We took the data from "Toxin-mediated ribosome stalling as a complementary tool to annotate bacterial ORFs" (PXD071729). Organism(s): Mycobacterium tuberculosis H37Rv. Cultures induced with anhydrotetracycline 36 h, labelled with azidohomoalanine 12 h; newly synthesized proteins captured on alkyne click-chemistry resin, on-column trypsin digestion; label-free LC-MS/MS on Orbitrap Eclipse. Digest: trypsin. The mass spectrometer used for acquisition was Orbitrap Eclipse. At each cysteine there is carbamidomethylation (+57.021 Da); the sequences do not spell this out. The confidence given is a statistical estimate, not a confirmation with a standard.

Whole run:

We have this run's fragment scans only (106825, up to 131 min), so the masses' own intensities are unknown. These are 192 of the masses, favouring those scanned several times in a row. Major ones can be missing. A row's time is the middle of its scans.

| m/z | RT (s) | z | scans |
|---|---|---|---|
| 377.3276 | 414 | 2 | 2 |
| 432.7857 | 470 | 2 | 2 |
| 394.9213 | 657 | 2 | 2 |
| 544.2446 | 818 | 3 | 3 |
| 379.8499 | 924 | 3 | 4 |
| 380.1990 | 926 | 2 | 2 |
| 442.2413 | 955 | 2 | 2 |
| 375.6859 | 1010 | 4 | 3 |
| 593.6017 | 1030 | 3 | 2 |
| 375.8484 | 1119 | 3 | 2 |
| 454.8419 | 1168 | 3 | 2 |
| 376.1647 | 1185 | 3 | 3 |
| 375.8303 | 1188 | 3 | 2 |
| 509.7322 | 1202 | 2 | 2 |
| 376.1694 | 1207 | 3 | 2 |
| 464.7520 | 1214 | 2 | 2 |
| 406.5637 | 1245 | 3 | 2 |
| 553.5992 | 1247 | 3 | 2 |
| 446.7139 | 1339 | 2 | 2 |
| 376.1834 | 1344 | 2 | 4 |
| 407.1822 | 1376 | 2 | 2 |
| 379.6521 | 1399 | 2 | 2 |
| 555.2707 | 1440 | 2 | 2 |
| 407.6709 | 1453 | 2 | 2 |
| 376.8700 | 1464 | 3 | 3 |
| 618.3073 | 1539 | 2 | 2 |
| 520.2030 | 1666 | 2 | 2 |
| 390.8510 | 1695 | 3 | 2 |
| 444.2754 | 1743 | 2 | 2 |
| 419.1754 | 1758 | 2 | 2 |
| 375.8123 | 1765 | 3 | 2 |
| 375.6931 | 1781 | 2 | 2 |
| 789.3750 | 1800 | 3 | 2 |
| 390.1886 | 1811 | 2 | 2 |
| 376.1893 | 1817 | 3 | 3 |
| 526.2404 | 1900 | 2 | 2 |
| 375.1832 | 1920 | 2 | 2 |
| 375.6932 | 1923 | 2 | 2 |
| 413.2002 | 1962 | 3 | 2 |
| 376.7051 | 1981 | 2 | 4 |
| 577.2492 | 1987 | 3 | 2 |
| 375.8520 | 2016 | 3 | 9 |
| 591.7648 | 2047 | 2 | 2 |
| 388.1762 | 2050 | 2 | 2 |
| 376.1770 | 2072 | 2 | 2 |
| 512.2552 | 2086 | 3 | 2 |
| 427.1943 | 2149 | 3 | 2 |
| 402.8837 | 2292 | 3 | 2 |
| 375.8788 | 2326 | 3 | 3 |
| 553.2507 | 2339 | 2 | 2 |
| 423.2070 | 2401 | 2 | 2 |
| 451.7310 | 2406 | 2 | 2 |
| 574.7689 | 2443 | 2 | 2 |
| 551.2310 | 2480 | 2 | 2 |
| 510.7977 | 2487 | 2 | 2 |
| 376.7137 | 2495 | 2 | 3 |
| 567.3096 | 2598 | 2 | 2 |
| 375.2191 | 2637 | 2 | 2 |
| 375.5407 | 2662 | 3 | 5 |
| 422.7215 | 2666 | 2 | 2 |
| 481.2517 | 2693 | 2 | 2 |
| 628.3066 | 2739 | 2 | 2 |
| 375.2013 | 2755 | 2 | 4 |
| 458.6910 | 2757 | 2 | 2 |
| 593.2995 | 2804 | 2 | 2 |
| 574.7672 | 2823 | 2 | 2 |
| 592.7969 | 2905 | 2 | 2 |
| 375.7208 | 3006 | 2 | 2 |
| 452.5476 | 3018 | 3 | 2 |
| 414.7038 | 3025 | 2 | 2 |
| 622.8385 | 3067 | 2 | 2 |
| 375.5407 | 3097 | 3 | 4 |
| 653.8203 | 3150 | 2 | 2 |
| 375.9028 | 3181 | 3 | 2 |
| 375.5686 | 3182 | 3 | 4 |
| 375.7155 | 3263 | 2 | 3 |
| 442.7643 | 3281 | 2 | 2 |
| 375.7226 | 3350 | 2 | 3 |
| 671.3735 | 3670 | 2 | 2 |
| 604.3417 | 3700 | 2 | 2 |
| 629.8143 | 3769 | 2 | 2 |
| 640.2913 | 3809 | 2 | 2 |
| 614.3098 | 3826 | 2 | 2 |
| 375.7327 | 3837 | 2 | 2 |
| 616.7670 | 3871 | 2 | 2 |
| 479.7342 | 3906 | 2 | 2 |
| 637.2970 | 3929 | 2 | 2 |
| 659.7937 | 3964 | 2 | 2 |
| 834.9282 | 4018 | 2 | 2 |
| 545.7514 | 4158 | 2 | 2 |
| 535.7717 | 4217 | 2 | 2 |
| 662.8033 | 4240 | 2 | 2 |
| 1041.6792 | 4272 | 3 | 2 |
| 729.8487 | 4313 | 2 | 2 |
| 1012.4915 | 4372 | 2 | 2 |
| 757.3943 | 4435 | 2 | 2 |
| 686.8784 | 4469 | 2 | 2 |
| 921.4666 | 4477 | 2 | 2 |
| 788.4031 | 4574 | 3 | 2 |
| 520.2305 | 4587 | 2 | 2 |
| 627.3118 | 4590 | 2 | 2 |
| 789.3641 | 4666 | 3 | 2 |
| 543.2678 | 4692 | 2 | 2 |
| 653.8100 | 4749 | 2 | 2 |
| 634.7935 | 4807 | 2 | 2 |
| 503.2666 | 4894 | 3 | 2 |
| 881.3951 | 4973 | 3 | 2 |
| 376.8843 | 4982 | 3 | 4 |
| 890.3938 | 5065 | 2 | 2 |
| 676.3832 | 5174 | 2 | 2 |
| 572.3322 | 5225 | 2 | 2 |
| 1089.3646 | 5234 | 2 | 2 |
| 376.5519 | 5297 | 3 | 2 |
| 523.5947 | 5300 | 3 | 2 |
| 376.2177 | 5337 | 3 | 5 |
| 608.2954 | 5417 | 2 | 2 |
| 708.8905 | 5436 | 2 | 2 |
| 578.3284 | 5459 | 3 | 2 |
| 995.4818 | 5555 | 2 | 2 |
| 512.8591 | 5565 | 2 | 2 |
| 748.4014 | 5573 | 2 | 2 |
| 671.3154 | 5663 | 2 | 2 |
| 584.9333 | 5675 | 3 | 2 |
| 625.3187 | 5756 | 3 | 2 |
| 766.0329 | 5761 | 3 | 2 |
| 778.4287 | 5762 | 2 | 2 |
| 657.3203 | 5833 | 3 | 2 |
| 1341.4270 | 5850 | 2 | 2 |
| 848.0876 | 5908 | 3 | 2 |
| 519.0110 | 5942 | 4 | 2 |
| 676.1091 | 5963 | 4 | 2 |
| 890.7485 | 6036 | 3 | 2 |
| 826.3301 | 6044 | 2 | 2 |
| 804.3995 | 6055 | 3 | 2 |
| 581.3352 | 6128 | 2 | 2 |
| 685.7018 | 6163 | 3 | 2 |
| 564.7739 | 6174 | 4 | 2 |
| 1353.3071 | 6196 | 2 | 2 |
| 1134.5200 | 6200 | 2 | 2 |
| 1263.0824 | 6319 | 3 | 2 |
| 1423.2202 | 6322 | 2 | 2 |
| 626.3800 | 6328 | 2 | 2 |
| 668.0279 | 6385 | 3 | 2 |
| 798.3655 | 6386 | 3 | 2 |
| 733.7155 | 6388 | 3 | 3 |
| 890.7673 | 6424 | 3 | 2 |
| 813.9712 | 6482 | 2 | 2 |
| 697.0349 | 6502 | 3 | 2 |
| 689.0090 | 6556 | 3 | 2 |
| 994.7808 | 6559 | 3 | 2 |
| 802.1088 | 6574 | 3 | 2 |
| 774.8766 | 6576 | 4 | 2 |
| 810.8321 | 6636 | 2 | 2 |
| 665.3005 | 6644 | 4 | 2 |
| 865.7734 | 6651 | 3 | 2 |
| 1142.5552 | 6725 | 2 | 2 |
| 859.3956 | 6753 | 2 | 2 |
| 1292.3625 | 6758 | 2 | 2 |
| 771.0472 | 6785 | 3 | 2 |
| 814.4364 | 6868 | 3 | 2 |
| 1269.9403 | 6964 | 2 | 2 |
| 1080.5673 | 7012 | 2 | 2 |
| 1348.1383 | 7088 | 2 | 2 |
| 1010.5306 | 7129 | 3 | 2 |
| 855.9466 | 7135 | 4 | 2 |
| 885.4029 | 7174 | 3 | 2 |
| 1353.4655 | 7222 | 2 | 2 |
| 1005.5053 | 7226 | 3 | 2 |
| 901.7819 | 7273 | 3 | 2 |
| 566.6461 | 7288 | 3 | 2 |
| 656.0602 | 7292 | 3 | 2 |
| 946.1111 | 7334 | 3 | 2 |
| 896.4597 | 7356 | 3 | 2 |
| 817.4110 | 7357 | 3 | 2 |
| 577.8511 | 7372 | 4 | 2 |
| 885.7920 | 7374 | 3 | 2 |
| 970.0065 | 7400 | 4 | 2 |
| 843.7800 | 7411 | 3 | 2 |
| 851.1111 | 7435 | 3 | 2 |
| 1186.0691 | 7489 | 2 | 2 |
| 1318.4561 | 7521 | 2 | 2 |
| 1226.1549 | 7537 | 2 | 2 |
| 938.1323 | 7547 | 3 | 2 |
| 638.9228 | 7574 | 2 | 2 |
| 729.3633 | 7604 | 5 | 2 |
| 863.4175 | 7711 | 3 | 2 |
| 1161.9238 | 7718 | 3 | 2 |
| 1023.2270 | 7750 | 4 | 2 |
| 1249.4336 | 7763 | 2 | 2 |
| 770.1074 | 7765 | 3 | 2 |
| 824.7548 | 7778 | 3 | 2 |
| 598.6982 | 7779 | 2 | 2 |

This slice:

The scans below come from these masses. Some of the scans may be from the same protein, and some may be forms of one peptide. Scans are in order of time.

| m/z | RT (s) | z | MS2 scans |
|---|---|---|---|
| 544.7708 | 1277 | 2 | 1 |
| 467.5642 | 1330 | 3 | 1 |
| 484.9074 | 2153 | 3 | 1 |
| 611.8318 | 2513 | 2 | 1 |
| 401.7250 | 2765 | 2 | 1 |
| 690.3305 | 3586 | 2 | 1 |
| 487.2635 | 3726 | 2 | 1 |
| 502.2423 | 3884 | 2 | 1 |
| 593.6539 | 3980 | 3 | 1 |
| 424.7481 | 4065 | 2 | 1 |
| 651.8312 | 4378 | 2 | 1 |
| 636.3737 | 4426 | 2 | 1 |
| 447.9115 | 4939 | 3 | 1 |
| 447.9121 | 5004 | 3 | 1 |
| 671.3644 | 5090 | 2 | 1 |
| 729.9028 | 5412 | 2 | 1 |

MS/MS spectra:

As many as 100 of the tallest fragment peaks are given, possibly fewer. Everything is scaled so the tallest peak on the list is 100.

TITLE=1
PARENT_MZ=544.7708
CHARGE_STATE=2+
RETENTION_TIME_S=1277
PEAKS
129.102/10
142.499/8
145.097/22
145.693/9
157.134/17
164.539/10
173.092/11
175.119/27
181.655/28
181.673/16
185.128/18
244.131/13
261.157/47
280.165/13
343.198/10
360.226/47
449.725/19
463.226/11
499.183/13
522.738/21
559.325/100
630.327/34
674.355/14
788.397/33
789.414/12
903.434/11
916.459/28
Assignments:
175.119,y1 +R
559.325,y5
280.165,y5^2+
674.355,y6 +D
788.397,y7 +N
916.459,y8 +Q
173.092,b2 +TA
449.725,y8-H2O^2+
145.097,a2
Peptide: TAQNDPSTVR
Match confidence: 99%

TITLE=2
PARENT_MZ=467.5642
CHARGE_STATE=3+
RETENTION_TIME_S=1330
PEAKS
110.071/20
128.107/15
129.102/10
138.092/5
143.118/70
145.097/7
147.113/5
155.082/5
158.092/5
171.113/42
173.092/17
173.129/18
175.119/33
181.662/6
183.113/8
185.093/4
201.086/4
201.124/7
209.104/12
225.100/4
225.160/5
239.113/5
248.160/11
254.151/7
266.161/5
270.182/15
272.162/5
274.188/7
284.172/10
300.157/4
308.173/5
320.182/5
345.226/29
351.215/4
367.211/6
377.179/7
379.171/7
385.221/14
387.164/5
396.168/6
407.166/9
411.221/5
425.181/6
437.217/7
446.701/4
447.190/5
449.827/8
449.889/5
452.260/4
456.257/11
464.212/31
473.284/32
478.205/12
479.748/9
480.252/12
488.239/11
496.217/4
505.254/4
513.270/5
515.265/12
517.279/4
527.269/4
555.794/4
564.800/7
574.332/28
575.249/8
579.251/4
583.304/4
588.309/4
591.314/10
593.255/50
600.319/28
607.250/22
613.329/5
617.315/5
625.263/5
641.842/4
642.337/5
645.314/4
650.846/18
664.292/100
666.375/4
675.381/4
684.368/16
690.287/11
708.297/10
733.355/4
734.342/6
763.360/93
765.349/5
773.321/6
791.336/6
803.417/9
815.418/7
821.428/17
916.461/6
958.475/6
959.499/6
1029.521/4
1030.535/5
Assignments:
175.119,y1 +R
274.188,y2 +V
345.226,y3 +A
473.284,y4 +Q
574.332,y5 +T
675.381,y6 +T
201.086,b2 +EA
425.181,b4 +SH
496.217,b5 +A
625.263,b6 +E
158.092,y1-NH3
456.257,y4-NH3
479.748,y9-H2O^2+
407.166,b4-H2O
478.205,b5-H2O
607.250,b6-H2O
708.297,b7-H2O
173.092,a2
110.071,imm H
Peptide: EASHAETTTQAVR
Match confidence: 99%
Further peaks fit a co-eluting peptide: VTAVAHHAIDHTK [z=3] - y1 147.113, b2 201.124, y2 248.160, b3 272.162, y3 385.221, y5 613.329, y6 684.368, y7 821.428, y9 1029.521

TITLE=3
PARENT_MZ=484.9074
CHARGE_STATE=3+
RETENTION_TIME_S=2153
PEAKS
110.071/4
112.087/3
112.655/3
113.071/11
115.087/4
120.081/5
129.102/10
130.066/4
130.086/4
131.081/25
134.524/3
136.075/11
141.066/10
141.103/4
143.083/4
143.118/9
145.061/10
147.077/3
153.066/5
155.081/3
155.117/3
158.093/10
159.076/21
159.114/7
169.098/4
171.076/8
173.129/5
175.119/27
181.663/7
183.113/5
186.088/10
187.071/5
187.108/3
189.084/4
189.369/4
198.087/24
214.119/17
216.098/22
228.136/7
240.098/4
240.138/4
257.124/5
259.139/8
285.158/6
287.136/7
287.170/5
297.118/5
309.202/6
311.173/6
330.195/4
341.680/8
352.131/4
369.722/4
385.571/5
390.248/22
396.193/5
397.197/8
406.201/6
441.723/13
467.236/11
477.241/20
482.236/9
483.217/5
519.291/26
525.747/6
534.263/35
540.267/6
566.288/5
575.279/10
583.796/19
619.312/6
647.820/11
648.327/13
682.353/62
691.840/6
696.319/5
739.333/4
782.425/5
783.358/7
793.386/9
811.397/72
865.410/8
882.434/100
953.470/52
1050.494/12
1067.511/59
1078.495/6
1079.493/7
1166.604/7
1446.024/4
Assignments:
175.119,y1 +R
390.248,y3 +SK
519.291,y4 +E
682.353,y5 +Y
341.680,y5^2+
811.397,y6 +E
406.201,y6^2+
882.434,y7 +A
441.723,y7^2+
953.470,y8 +A
477.241,y8^2+
1067.511,y9 +N
534.263,y9^2+
583.796,y10^2+ +V
619.312,y11^2+ +A
647.820,y12^2+ +G
159.076,b2 +AS
216.098,b3 +G
287.136,b4 +A
158.093,y1-NH3
793.386,y6-H2O
397.197,y6-H2O^2+
865.410,y7-NH3
1050.494,y9-NH3
525.747,y9-NH3^2+
575.279,y10-NH3^2+
141.066,b2-H2O
198.087,b3-H2O
482.236,b6-H2O
483.217,b6-NH3
131.081,a2
259.139,a4
115.087,int(AA-CO)
143.083,int(AA)
145.061,int(SG)
186.088,int(NA)
214.119,int(VN)
228.136,int(GAV)
257.124,int(NAA)
285.158,int(AVN)
112.087,imm R-NH3
136.075,imm Y
648.327,y12^2+ isotope
Peptide: ASGAVNAAEYESKR
Match confidence: 99%

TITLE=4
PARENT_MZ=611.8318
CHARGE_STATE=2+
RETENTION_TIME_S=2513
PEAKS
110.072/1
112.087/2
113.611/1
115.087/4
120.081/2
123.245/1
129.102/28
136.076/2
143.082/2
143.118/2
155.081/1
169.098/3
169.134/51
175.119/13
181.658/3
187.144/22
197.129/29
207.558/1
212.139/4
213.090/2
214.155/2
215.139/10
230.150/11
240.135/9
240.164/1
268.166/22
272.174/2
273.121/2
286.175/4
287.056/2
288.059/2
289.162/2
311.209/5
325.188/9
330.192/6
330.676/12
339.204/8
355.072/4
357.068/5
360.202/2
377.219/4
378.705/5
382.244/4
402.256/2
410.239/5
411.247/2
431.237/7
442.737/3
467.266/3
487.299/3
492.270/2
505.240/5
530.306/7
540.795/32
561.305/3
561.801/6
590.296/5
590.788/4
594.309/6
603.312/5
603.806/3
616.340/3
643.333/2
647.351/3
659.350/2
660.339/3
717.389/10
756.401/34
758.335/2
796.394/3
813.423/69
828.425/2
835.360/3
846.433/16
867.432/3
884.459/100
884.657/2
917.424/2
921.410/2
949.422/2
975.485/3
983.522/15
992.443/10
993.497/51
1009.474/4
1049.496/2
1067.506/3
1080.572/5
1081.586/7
Assignments:
175.119,y1 +R
289.162,y2 +N
360.202,y3 +A
431.237,y4 +A
530.306,y5 +V
659.350,y6 +E
756.401,y7 +P
378.705,y7^2+
813.423,y8 +G
884.459,y9 +A
442.737,y9^2+
983.522,y10 +V
492.270,y10^2+
1080.572,y11 +P
540.795,y11^2+
143.082,b2 +AA
240.135,b3 +P
339.204,b4 +V
410.239,b5 +A
467.266,b6 +G
796.394,y8-NH3
867.432,y9-NH3
115.087,a2
212.139,a3
311.209,a4
382.244,a5
155.081,int(GP)
169.098,int(AP)
169.134,int(PV-CO)
197.129,int(PV)
268.166,int(APV)
325.188,int(PVAG)
112.087,imm R-NH3
Peptide: AAPVAGPEVAANR
Match confidence: 99%
Further peaks fit a co-eluting peptide: TKFETEQALR [z=2] - b2 230.150, b3 377.219, y4 487.299, y5 616.340, y6 717.389, y7 846.433, y8 993.497

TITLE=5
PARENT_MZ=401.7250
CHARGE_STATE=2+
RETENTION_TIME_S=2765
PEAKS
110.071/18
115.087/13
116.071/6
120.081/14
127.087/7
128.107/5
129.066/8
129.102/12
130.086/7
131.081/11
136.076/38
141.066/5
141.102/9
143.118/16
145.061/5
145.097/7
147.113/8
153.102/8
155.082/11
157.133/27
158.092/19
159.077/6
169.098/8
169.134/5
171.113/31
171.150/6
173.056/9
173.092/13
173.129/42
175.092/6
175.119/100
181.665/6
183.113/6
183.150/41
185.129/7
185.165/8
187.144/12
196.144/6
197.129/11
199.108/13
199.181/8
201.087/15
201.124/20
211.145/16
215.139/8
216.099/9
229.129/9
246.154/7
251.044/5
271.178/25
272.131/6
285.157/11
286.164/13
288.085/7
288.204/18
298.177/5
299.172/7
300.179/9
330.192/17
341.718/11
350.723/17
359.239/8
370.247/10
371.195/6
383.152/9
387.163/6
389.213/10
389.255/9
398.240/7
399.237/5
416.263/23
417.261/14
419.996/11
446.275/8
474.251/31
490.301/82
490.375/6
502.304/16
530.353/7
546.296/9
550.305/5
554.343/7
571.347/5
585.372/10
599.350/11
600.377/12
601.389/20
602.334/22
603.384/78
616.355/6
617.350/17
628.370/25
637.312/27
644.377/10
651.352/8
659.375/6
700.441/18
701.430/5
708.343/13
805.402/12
Assignments:
175.119,y1 +R
246.154,y2 +A
359.239,y3 +L
416.263,y4 +G
602.334,y6 +AD
201.124,b2 +SL
158.092,y1-NH3
229.129,y2-NH3
399.237,y4-NH3
183.113,b2-H2O
173.129,a2
Peptide: SLADGLAR
Match confidence: 95%

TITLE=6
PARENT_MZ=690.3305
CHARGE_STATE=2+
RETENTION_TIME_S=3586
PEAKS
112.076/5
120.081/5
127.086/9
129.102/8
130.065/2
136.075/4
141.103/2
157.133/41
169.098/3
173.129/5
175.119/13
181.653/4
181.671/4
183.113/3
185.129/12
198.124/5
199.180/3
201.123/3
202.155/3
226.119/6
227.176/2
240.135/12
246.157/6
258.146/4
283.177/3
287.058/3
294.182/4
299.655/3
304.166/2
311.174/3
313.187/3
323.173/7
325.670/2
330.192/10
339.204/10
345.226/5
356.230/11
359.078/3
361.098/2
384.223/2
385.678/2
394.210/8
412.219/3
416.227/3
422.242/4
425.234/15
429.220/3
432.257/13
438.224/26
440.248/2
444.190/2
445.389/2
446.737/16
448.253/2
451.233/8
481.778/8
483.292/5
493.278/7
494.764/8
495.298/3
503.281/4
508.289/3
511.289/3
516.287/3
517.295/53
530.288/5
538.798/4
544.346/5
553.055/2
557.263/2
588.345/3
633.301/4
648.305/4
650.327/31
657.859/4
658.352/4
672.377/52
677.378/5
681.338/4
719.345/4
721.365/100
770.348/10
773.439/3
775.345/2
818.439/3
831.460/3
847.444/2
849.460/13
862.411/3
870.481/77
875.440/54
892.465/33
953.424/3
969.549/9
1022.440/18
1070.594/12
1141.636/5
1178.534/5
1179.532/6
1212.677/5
Assignments: -
Peptide: no peptide assigned
Part of the spectrum fits: APAATVPAAAAAAATR [z=2] - b2 169.098, y1 175.119, b3 240.135, b4 311.174, b5 412.219, b6 511.289, y10 870.481, y11 969.549, y12 1070.594, y13 1141.636, y14 1212.677

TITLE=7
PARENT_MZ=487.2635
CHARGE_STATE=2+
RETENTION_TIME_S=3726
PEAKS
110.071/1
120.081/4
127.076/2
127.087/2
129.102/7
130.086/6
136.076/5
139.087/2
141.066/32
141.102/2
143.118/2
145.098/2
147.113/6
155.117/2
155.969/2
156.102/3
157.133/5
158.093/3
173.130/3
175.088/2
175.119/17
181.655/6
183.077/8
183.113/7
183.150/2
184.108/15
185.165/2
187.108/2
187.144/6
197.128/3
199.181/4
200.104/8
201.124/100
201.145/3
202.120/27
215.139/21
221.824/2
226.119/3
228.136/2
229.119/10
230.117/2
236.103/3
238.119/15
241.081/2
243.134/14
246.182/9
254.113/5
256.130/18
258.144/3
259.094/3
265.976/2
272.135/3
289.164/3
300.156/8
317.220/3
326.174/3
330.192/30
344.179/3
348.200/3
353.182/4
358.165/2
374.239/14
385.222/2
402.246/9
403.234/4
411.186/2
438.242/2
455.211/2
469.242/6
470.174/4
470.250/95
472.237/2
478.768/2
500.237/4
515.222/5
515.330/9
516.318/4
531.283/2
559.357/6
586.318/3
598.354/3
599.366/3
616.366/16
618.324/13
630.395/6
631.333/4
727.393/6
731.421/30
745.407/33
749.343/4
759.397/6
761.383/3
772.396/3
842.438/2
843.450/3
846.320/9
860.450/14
Assignments:
147.113,y1 +K
246.182,y2 +V
317.220,y3 +A
374.239,y4 +G
616.366,y6 +EL
745.407,y7 +E
229.119,b2 +DL
358.165,b3 +E
129.102,y1-H2O
130.086,y1-NH3
598.354,y6-H2O
727.393,y7-H2O
201.124,a2
228.136,int(GAV)
300.156,int(ELG)
Peptide: DLEELGAVK
Match confidence: 99%

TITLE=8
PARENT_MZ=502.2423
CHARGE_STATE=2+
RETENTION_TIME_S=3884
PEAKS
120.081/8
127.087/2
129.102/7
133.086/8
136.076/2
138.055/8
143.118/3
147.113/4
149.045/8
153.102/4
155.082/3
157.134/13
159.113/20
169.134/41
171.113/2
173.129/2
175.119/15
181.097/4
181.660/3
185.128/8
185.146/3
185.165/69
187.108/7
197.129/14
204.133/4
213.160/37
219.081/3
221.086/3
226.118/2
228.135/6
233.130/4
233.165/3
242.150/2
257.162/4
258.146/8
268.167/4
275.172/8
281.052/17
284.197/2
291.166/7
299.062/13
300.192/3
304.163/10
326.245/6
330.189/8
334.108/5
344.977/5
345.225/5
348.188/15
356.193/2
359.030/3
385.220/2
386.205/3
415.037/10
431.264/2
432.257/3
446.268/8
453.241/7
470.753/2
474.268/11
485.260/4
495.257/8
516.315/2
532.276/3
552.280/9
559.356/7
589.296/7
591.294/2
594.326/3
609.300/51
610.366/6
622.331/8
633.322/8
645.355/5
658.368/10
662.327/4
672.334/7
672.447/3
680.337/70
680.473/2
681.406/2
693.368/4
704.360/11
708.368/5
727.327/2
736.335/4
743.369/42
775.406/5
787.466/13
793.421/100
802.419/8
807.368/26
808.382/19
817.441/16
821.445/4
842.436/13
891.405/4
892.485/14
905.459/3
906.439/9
Assignments:
175.119,y1 +R
345.225,y3 +GL
474.268,y4 +E
589.296,y5 +D
736.335,y6 +M(+15.99)
807.368,y7 +A
906.439,y8 +V
197.129,b2 +PV
268.167,b3 +A
672.334,y6-CH4SO
743.369,y7-CH4SO
842.436,y8-CH4SO
169.134,a2
Peptide: PVAM(+15.99)DEGLR
Match confidence: 80%
Next best: something unlisted (prob. 20%)

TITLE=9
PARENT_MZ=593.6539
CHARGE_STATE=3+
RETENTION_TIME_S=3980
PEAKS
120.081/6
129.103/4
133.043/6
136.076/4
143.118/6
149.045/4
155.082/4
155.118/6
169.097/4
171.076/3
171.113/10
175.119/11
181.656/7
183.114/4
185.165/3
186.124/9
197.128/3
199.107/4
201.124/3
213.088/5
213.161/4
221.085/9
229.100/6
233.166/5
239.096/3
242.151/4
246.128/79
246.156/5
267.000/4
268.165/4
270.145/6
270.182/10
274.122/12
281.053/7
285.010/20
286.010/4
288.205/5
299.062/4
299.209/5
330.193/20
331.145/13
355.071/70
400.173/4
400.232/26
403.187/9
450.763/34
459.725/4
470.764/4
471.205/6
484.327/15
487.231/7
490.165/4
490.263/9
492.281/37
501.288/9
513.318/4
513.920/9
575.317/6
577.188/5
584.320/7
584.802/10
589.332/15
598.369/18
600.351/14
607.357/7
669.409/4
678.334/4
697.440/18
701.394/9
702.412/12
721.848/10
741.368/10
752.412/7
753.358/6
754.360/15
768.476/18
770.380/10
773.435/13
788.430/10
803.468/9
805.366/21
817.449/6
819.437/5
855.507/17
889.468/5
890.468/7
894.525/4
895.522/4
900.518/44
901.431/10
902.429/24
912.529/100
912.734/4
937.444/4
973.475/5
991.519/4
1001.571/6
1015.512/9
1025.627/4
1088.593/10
Assignments:
175.119,y1 +R
246.156,y2 +A
400.232,y4 +PG
513.318,y5 +L
600.351,y6 +S
701.394,y7 +T
788.430,y8 +S
889.468,y9 +T
186.124,b2 +KG
299.209,b3 +L
607.357,b6 +PPN
819.437,b8 +PD
890.468,b9 +A
991.519,b10 +T
169.097,b2-NH3
Peptide: KGLPPNPDATSTSLPGAR
Match confidence: 90%
Further peaks fit a co-eluting peptide: CLGSAVNPVLR [z=2] - b2 274.122, y2 288.205, b3 331.145, y4 484.327, y5 598.369, y6 697.440, y7 768.476, y8 855.507, y9 912.529

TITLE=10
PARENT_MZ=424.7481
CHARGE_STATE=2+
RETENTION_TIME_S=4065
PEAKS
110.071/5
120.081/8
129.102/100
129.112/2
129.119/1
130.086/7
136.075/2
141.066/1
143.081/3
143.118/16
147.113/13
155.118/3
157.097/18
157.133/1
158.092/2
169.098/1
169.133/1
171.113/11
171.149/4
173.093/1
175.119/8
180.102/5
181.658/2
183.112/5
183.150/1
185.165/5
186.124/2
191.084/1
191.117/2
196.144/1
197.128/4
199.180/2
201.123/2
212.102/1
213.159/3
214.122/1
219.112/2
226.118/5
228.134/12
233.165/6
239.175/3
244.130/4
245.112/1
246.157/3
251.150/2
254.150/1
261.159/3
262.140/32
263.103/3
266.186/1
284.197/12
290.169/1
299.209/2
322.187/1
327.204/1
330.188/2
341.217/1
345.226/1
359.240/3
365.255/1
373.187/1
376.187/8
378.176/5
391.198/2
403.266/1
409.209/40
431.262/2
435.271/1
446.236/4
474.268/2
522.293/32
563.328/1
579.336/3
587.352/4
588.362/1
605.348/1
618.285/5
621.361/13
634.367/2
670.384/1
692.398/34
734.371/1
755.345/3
Assignments:
147.113,y1 +K
262.140,y2 +D
409.209,y3 +F
522.293,y4 +I
621.361,y5 +V
692.398,y6 +A
157.097,b2 +GV
228.134,b3 +A
327.204,b4 +V
587.352,b6 +IF
130.086,y1-NH3
244.130,y2-H2O
245.112,y2-NH3
391.198,y3-H2O
129.102,a2
299.209,a4
143.118,int(VA-CO)
171.113,int(VA)
185.165,int(VI-CO)
213.159,int(VI)
233.165,int(IF-CO)
261.159,int(IF)
263.103,int(FD)
284.197,int(AVI)
376.187,int(IFD)
431.262,int(AVIF)
120.081,imm F
Peptide: GVAVIFDK
Match confidence: 99%

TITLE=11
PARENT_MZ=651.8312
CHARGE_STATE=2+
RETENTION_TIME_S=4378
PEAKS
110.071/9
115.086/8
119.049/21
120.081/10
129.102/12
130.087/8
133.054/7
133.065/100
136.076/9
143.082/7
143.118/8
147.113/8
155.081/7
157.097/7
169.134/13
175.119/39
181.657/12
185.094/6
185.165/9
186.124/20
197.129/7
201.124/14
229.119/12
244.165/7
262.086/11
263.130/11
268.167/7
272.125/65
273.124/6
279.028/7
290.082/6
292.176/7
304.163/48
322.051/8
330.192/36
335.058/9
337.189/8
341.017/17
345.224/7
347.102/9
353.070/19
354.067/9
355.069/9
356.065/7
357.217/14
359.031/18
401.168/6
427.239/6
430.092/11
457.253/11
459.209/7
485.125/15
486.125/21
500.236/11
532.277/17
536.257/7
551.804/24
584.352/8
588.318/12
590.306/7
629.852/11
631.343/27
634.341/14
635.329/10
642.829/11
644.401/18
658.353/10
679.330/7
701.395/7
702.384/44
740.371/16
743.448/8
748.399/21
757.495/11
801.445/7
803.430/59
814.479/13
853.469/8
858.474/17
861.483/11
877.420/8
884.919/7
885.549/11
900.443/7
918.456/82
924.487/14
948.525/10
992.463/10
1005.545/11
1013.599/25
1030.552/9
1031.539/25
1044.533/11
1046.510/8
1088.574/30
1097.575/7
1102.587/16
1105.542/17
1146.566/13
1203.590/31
Assignments:
175.119,y1 +R
304.163,y2 +E
532.277,y4 +LD
631.343,y5 +V
702.384,y6 +A
803.430,y7 +T
918.456,y8 +D
1031.539,y9 +L
1146.566,y10 +D
1203.590,y11 +G
157.097,b2 +VG
272.125,b3 +D
500.236,b5 +LD
900.443,y8-H2O
129.102,a2
642.829,precursor-H2O^2+
401.168,int(GDLD)
Peptide: VGDLDTAVLDER
Match confidence: 99%

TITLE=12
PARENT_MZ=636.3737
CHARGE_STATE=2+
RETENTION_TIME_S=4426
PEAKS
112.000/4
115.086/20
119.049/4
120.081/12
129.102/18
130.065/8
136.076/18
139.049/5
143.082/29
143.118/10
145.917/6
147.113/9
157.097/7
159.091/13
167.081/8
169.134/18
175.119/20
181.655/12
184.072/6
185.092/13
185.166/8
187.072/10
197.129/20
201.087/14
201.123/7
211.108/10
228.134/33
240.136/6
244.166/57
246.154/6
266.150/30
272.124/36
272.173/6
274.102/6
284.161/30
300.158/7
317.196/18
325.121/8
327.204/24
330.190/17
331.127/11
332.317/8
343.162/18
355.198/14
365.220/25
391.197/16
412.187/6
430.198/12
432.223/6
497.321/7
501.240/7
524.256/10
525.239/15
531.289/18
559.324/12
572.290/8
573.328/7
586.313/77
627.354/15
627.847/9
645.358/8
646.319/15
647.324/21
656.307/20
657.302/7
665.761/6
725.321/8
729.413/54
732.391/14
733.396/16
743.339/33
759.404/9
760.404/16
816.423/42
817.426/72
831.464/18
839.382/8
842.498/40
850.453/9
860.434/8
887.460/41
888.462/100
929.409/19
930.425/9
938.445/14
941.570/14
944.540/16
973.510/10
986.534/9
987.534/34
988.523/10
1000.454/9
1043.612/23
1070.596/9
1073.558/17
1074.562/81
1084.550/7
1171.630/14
Assignments:
147.113,y1 +K
645.358,y6
732.391,y7 +S
831.464,y8 +V
944.540,y9 +L
1043.612,y10 +V
228.134,b2 +VQ
327.204,b3 +V
129.102,y1-H2O
211.108,b2-NH3
627.354,precursor-NH3^2+
733.396,y7 isotope
Peptide: VQVLVSVGDQVK via the M+1 peak
Match confidence: 85%
Next best: something unlisted (prob. 15%)

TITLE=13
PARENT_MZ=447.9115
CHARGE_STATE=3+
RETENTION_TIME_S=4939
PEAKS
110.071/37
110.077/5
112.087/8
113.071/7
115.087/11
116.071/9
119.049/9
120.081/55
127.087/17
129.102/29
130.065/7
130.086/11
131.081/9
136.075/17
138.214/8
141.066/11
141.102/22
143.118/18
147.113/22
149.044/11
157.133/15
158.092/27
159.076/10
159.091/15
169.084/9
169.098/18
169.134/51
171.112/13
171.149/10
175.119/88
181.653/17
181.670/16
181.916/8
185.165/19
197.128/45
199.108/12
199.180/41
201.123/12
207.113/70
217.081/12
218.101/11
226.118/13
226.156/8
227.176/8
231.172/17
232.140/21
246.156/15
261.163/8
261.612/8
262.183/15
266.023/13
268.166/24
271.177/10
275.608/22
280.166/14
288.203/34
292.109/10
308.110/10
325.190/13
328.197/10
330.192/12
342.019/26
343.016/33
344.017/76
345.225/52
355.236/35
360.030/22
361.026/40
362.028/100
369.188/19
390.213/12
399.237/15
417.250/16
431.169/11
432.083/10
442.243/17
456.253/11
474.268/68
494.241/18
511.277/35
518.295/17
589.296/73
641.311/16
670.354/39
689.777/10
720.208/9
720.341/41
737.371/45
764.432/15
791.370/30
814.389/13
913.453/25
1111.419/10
Assignments:
175.119,y1 +R
288.203,y2 +L
345.225,y3 +G
474.268,y4 +E
589.296,y5 +D
720.341,y6 +M
791.370,y7 +A
227.176,b2 +LI
355.236,b3 +Q
158.092,y1-NH3
271.177,y2-NH3
328.197,y3-NH3
456.253,y4-H2O
199.180,a2
268.166,int(PVA)
325.190,int(QPV)
112.087,imm R-NH3
Peptide: LIQPVAMDEGLR
Match confidence: 99%

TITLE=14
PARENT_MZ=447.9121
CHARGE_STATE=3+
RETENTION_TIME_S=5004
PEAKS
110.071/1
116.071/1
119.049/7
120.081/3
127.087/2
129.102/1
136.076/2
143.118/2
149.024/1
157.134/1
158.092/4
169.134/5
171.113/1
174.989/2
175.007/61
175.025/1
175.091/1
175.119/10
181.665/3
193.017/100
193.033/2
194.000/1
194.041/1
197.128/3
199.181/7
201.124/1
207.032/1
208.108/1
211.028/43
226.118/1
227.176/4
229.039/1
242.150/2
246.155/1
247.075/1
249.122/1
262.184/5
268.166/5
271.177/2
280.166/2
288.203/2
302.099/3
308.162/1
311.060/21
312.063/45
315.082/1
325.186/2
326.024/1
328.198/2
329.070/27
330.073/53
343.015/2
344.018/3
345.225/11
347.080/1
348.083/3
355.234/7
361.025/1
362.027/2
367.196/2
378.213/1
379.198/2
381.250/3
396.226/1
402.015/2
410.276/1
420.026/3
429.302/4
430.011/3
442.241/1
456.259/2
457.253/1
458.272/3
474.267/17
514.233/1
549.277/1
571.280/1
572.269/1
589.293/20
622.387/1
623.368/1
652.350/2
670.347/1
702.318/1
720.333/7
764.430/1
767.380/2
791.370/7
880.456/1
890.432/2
Same precursor as scan 13. Recurring here: that scan's b3, y1, y2, y3, y4, y5, y6 and y7.
Assignments:
175.119,y1 +R
288.203,y2 +L
345.225,y3 +G
474.267,y4 +E
589.293,y5 +D
720.333,y6 +M
791.370,y7 +A
890.432,y8 +V
227.176,b2 +LI
355.234,b3 +Q
622.387,b6 +PVA
158.092,y1-NH3
271.177,y2-NH3
328.198,y3-NH3
456.259,y4-H2O
571.280,y5-H2O
572.269,y5-NH3
702.318,y6-H2O
549.277,y10-H2O^2+
199.181,a2
Peptide: LIQPVAMDEGLR
Match confidence: 99%

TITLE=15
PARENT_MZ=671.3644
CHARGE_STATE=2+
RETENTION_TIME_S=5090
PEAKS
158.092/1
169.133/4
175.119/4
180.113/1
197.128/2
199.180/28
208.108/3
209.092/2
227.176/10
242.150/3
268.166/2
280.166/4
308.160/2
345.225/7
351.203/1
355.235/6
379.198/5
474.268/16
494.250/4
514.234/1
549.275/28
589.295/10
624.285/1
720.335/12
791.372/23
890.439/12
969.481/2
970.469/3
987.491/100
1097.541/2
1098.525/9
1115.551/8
The same neutral mass as scan 14, in a different charge state. Shared peaks include scan 14's b3, y1, y3, y4, y5, y6, y7 and y8.
Assignments:
175.119,y1 +R
345.225,y3 +GL
474.268,y4 +E
589.295,y5 +D
720.335,y6 +M
791.372,y7 +A
890.439,y8 +V
987.491,y9 +P
494.250,y9^2+
1115.551,y10 +Q
227.176,b2 +LI
355.235,b3 +Q
158.092,y1-NH3
969.481,y9-H2O
970.469,y9-NH3
1097.541,y10-H2O
1098.525,y10-NH3
549.275,y10-H2O^2+
199.180,a2
169.133,int(PV-CO)
197.128,int(PV)
242.150,int(IQ)
268.166,int(PVA)
514.234,int(PVAMD)
Peptide: LIQPVAMDEGLR
Match confidence: 99%

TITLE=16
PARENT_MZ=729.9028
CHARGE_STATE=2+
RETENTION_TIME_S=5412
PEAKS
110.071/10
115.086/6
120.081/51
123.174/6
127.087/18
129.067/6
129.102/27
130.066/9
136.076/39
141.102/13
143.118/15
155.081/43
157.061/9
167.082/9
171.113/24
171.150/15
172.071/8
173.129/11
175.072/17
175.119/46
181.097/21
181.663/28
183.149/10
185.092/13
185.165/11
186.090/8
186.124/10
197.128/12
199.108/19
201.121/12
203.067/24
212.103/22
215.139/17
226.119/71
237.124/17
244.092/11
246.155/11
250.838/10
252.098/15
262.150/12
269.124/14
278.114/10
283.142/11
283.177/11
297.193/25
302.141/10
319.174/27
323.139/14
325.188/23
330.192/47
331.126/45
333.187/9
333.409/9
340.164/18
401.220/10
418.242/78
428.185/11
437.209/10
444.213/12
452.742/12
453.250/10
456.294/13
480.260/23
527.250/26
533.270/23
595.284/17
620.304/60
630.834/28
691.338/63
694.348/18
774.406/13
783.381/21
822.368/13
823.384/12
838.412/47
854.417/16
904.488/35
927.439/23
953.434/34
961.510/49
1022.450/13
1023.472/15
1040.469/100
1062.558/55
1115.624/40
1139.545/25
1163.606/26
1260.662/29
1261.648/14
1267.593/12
Assignments:
175.119,y1 +R
480.260,y4 +TFG
595.284,y5 +D
694.348,y6 +V
904.488,y8 +PL
961.510,y9 +G
1062.558,y10 +T
1163.606,y11 +T
1260.662,y12 +P
630.834,y12^2+
171.150,a2
120.081,imm F
Peptide: VVPTTGPLVDTFGR
Match confidence: 99%

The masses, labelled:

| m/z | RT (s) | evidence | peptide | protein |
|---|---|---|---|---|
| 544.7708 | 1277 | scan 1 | TAQNDPSTVR | mce4F |
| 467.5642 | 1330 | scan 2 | EASHAETTTQAVR | mazE7 |
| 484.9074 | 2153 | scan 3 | ASGAVNAAEYESKR | Probable membrane protein (I6XVZ6) |
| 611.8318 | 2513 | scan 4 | AAPVAGPEVAANR | argF |
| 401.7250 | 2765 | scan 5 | SLADGLAR | mce4F |
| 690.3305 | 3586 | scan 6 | unknown | - |
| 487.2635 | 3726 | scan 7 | DLEELGAVK | argF |
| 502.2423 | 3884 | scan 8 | PVAM(+15.99)DEGLR (uncertain) | tuf, if the peptide is right |
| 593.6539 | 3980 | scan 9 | KGLPPNPDATSTSLPGAR | dapB |
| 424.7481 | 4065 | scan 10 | GVAVIFDK | argF |
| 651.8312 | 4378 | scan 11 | VGDLDTAVLDER | accA1 |
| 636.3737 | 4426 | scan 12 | VQVLVSVGDQVK via the M+1 peak | accA1 |
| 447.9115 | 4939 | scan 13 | LIQPVAMDEGLR | tuf |
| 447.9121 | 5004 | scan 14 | LIQPVAMDEGLR | tuf |
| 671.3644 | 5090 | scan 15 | LIQPVAMDEGLR | tuf |
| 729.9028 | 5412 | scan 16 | VVPTTGPLVDTFGR | moaA2 |

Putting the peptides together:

- Scans 1 and 5: 2 peptides of Mce-family protein Mce4F (mce4F, I6YC95). These scans cover residues 220-227 and 355-364 of its 564 residues.
- Scans 4, 7 and 10: 3 peptides of Multifunctional fusion protein (argF, A0A655IZ28). These scans cover residues 41-48, 322-334 and 375-383 of its 486 residues.
- Scans 11 and 12: 2 peptides of Biotin-dependent 3-methylcrotonyl-coenzyme A carboxylase alpha1 subunit (accA1, P9WPQ3). These scans cover residues 435-446 and 633-644 of its 654 residues.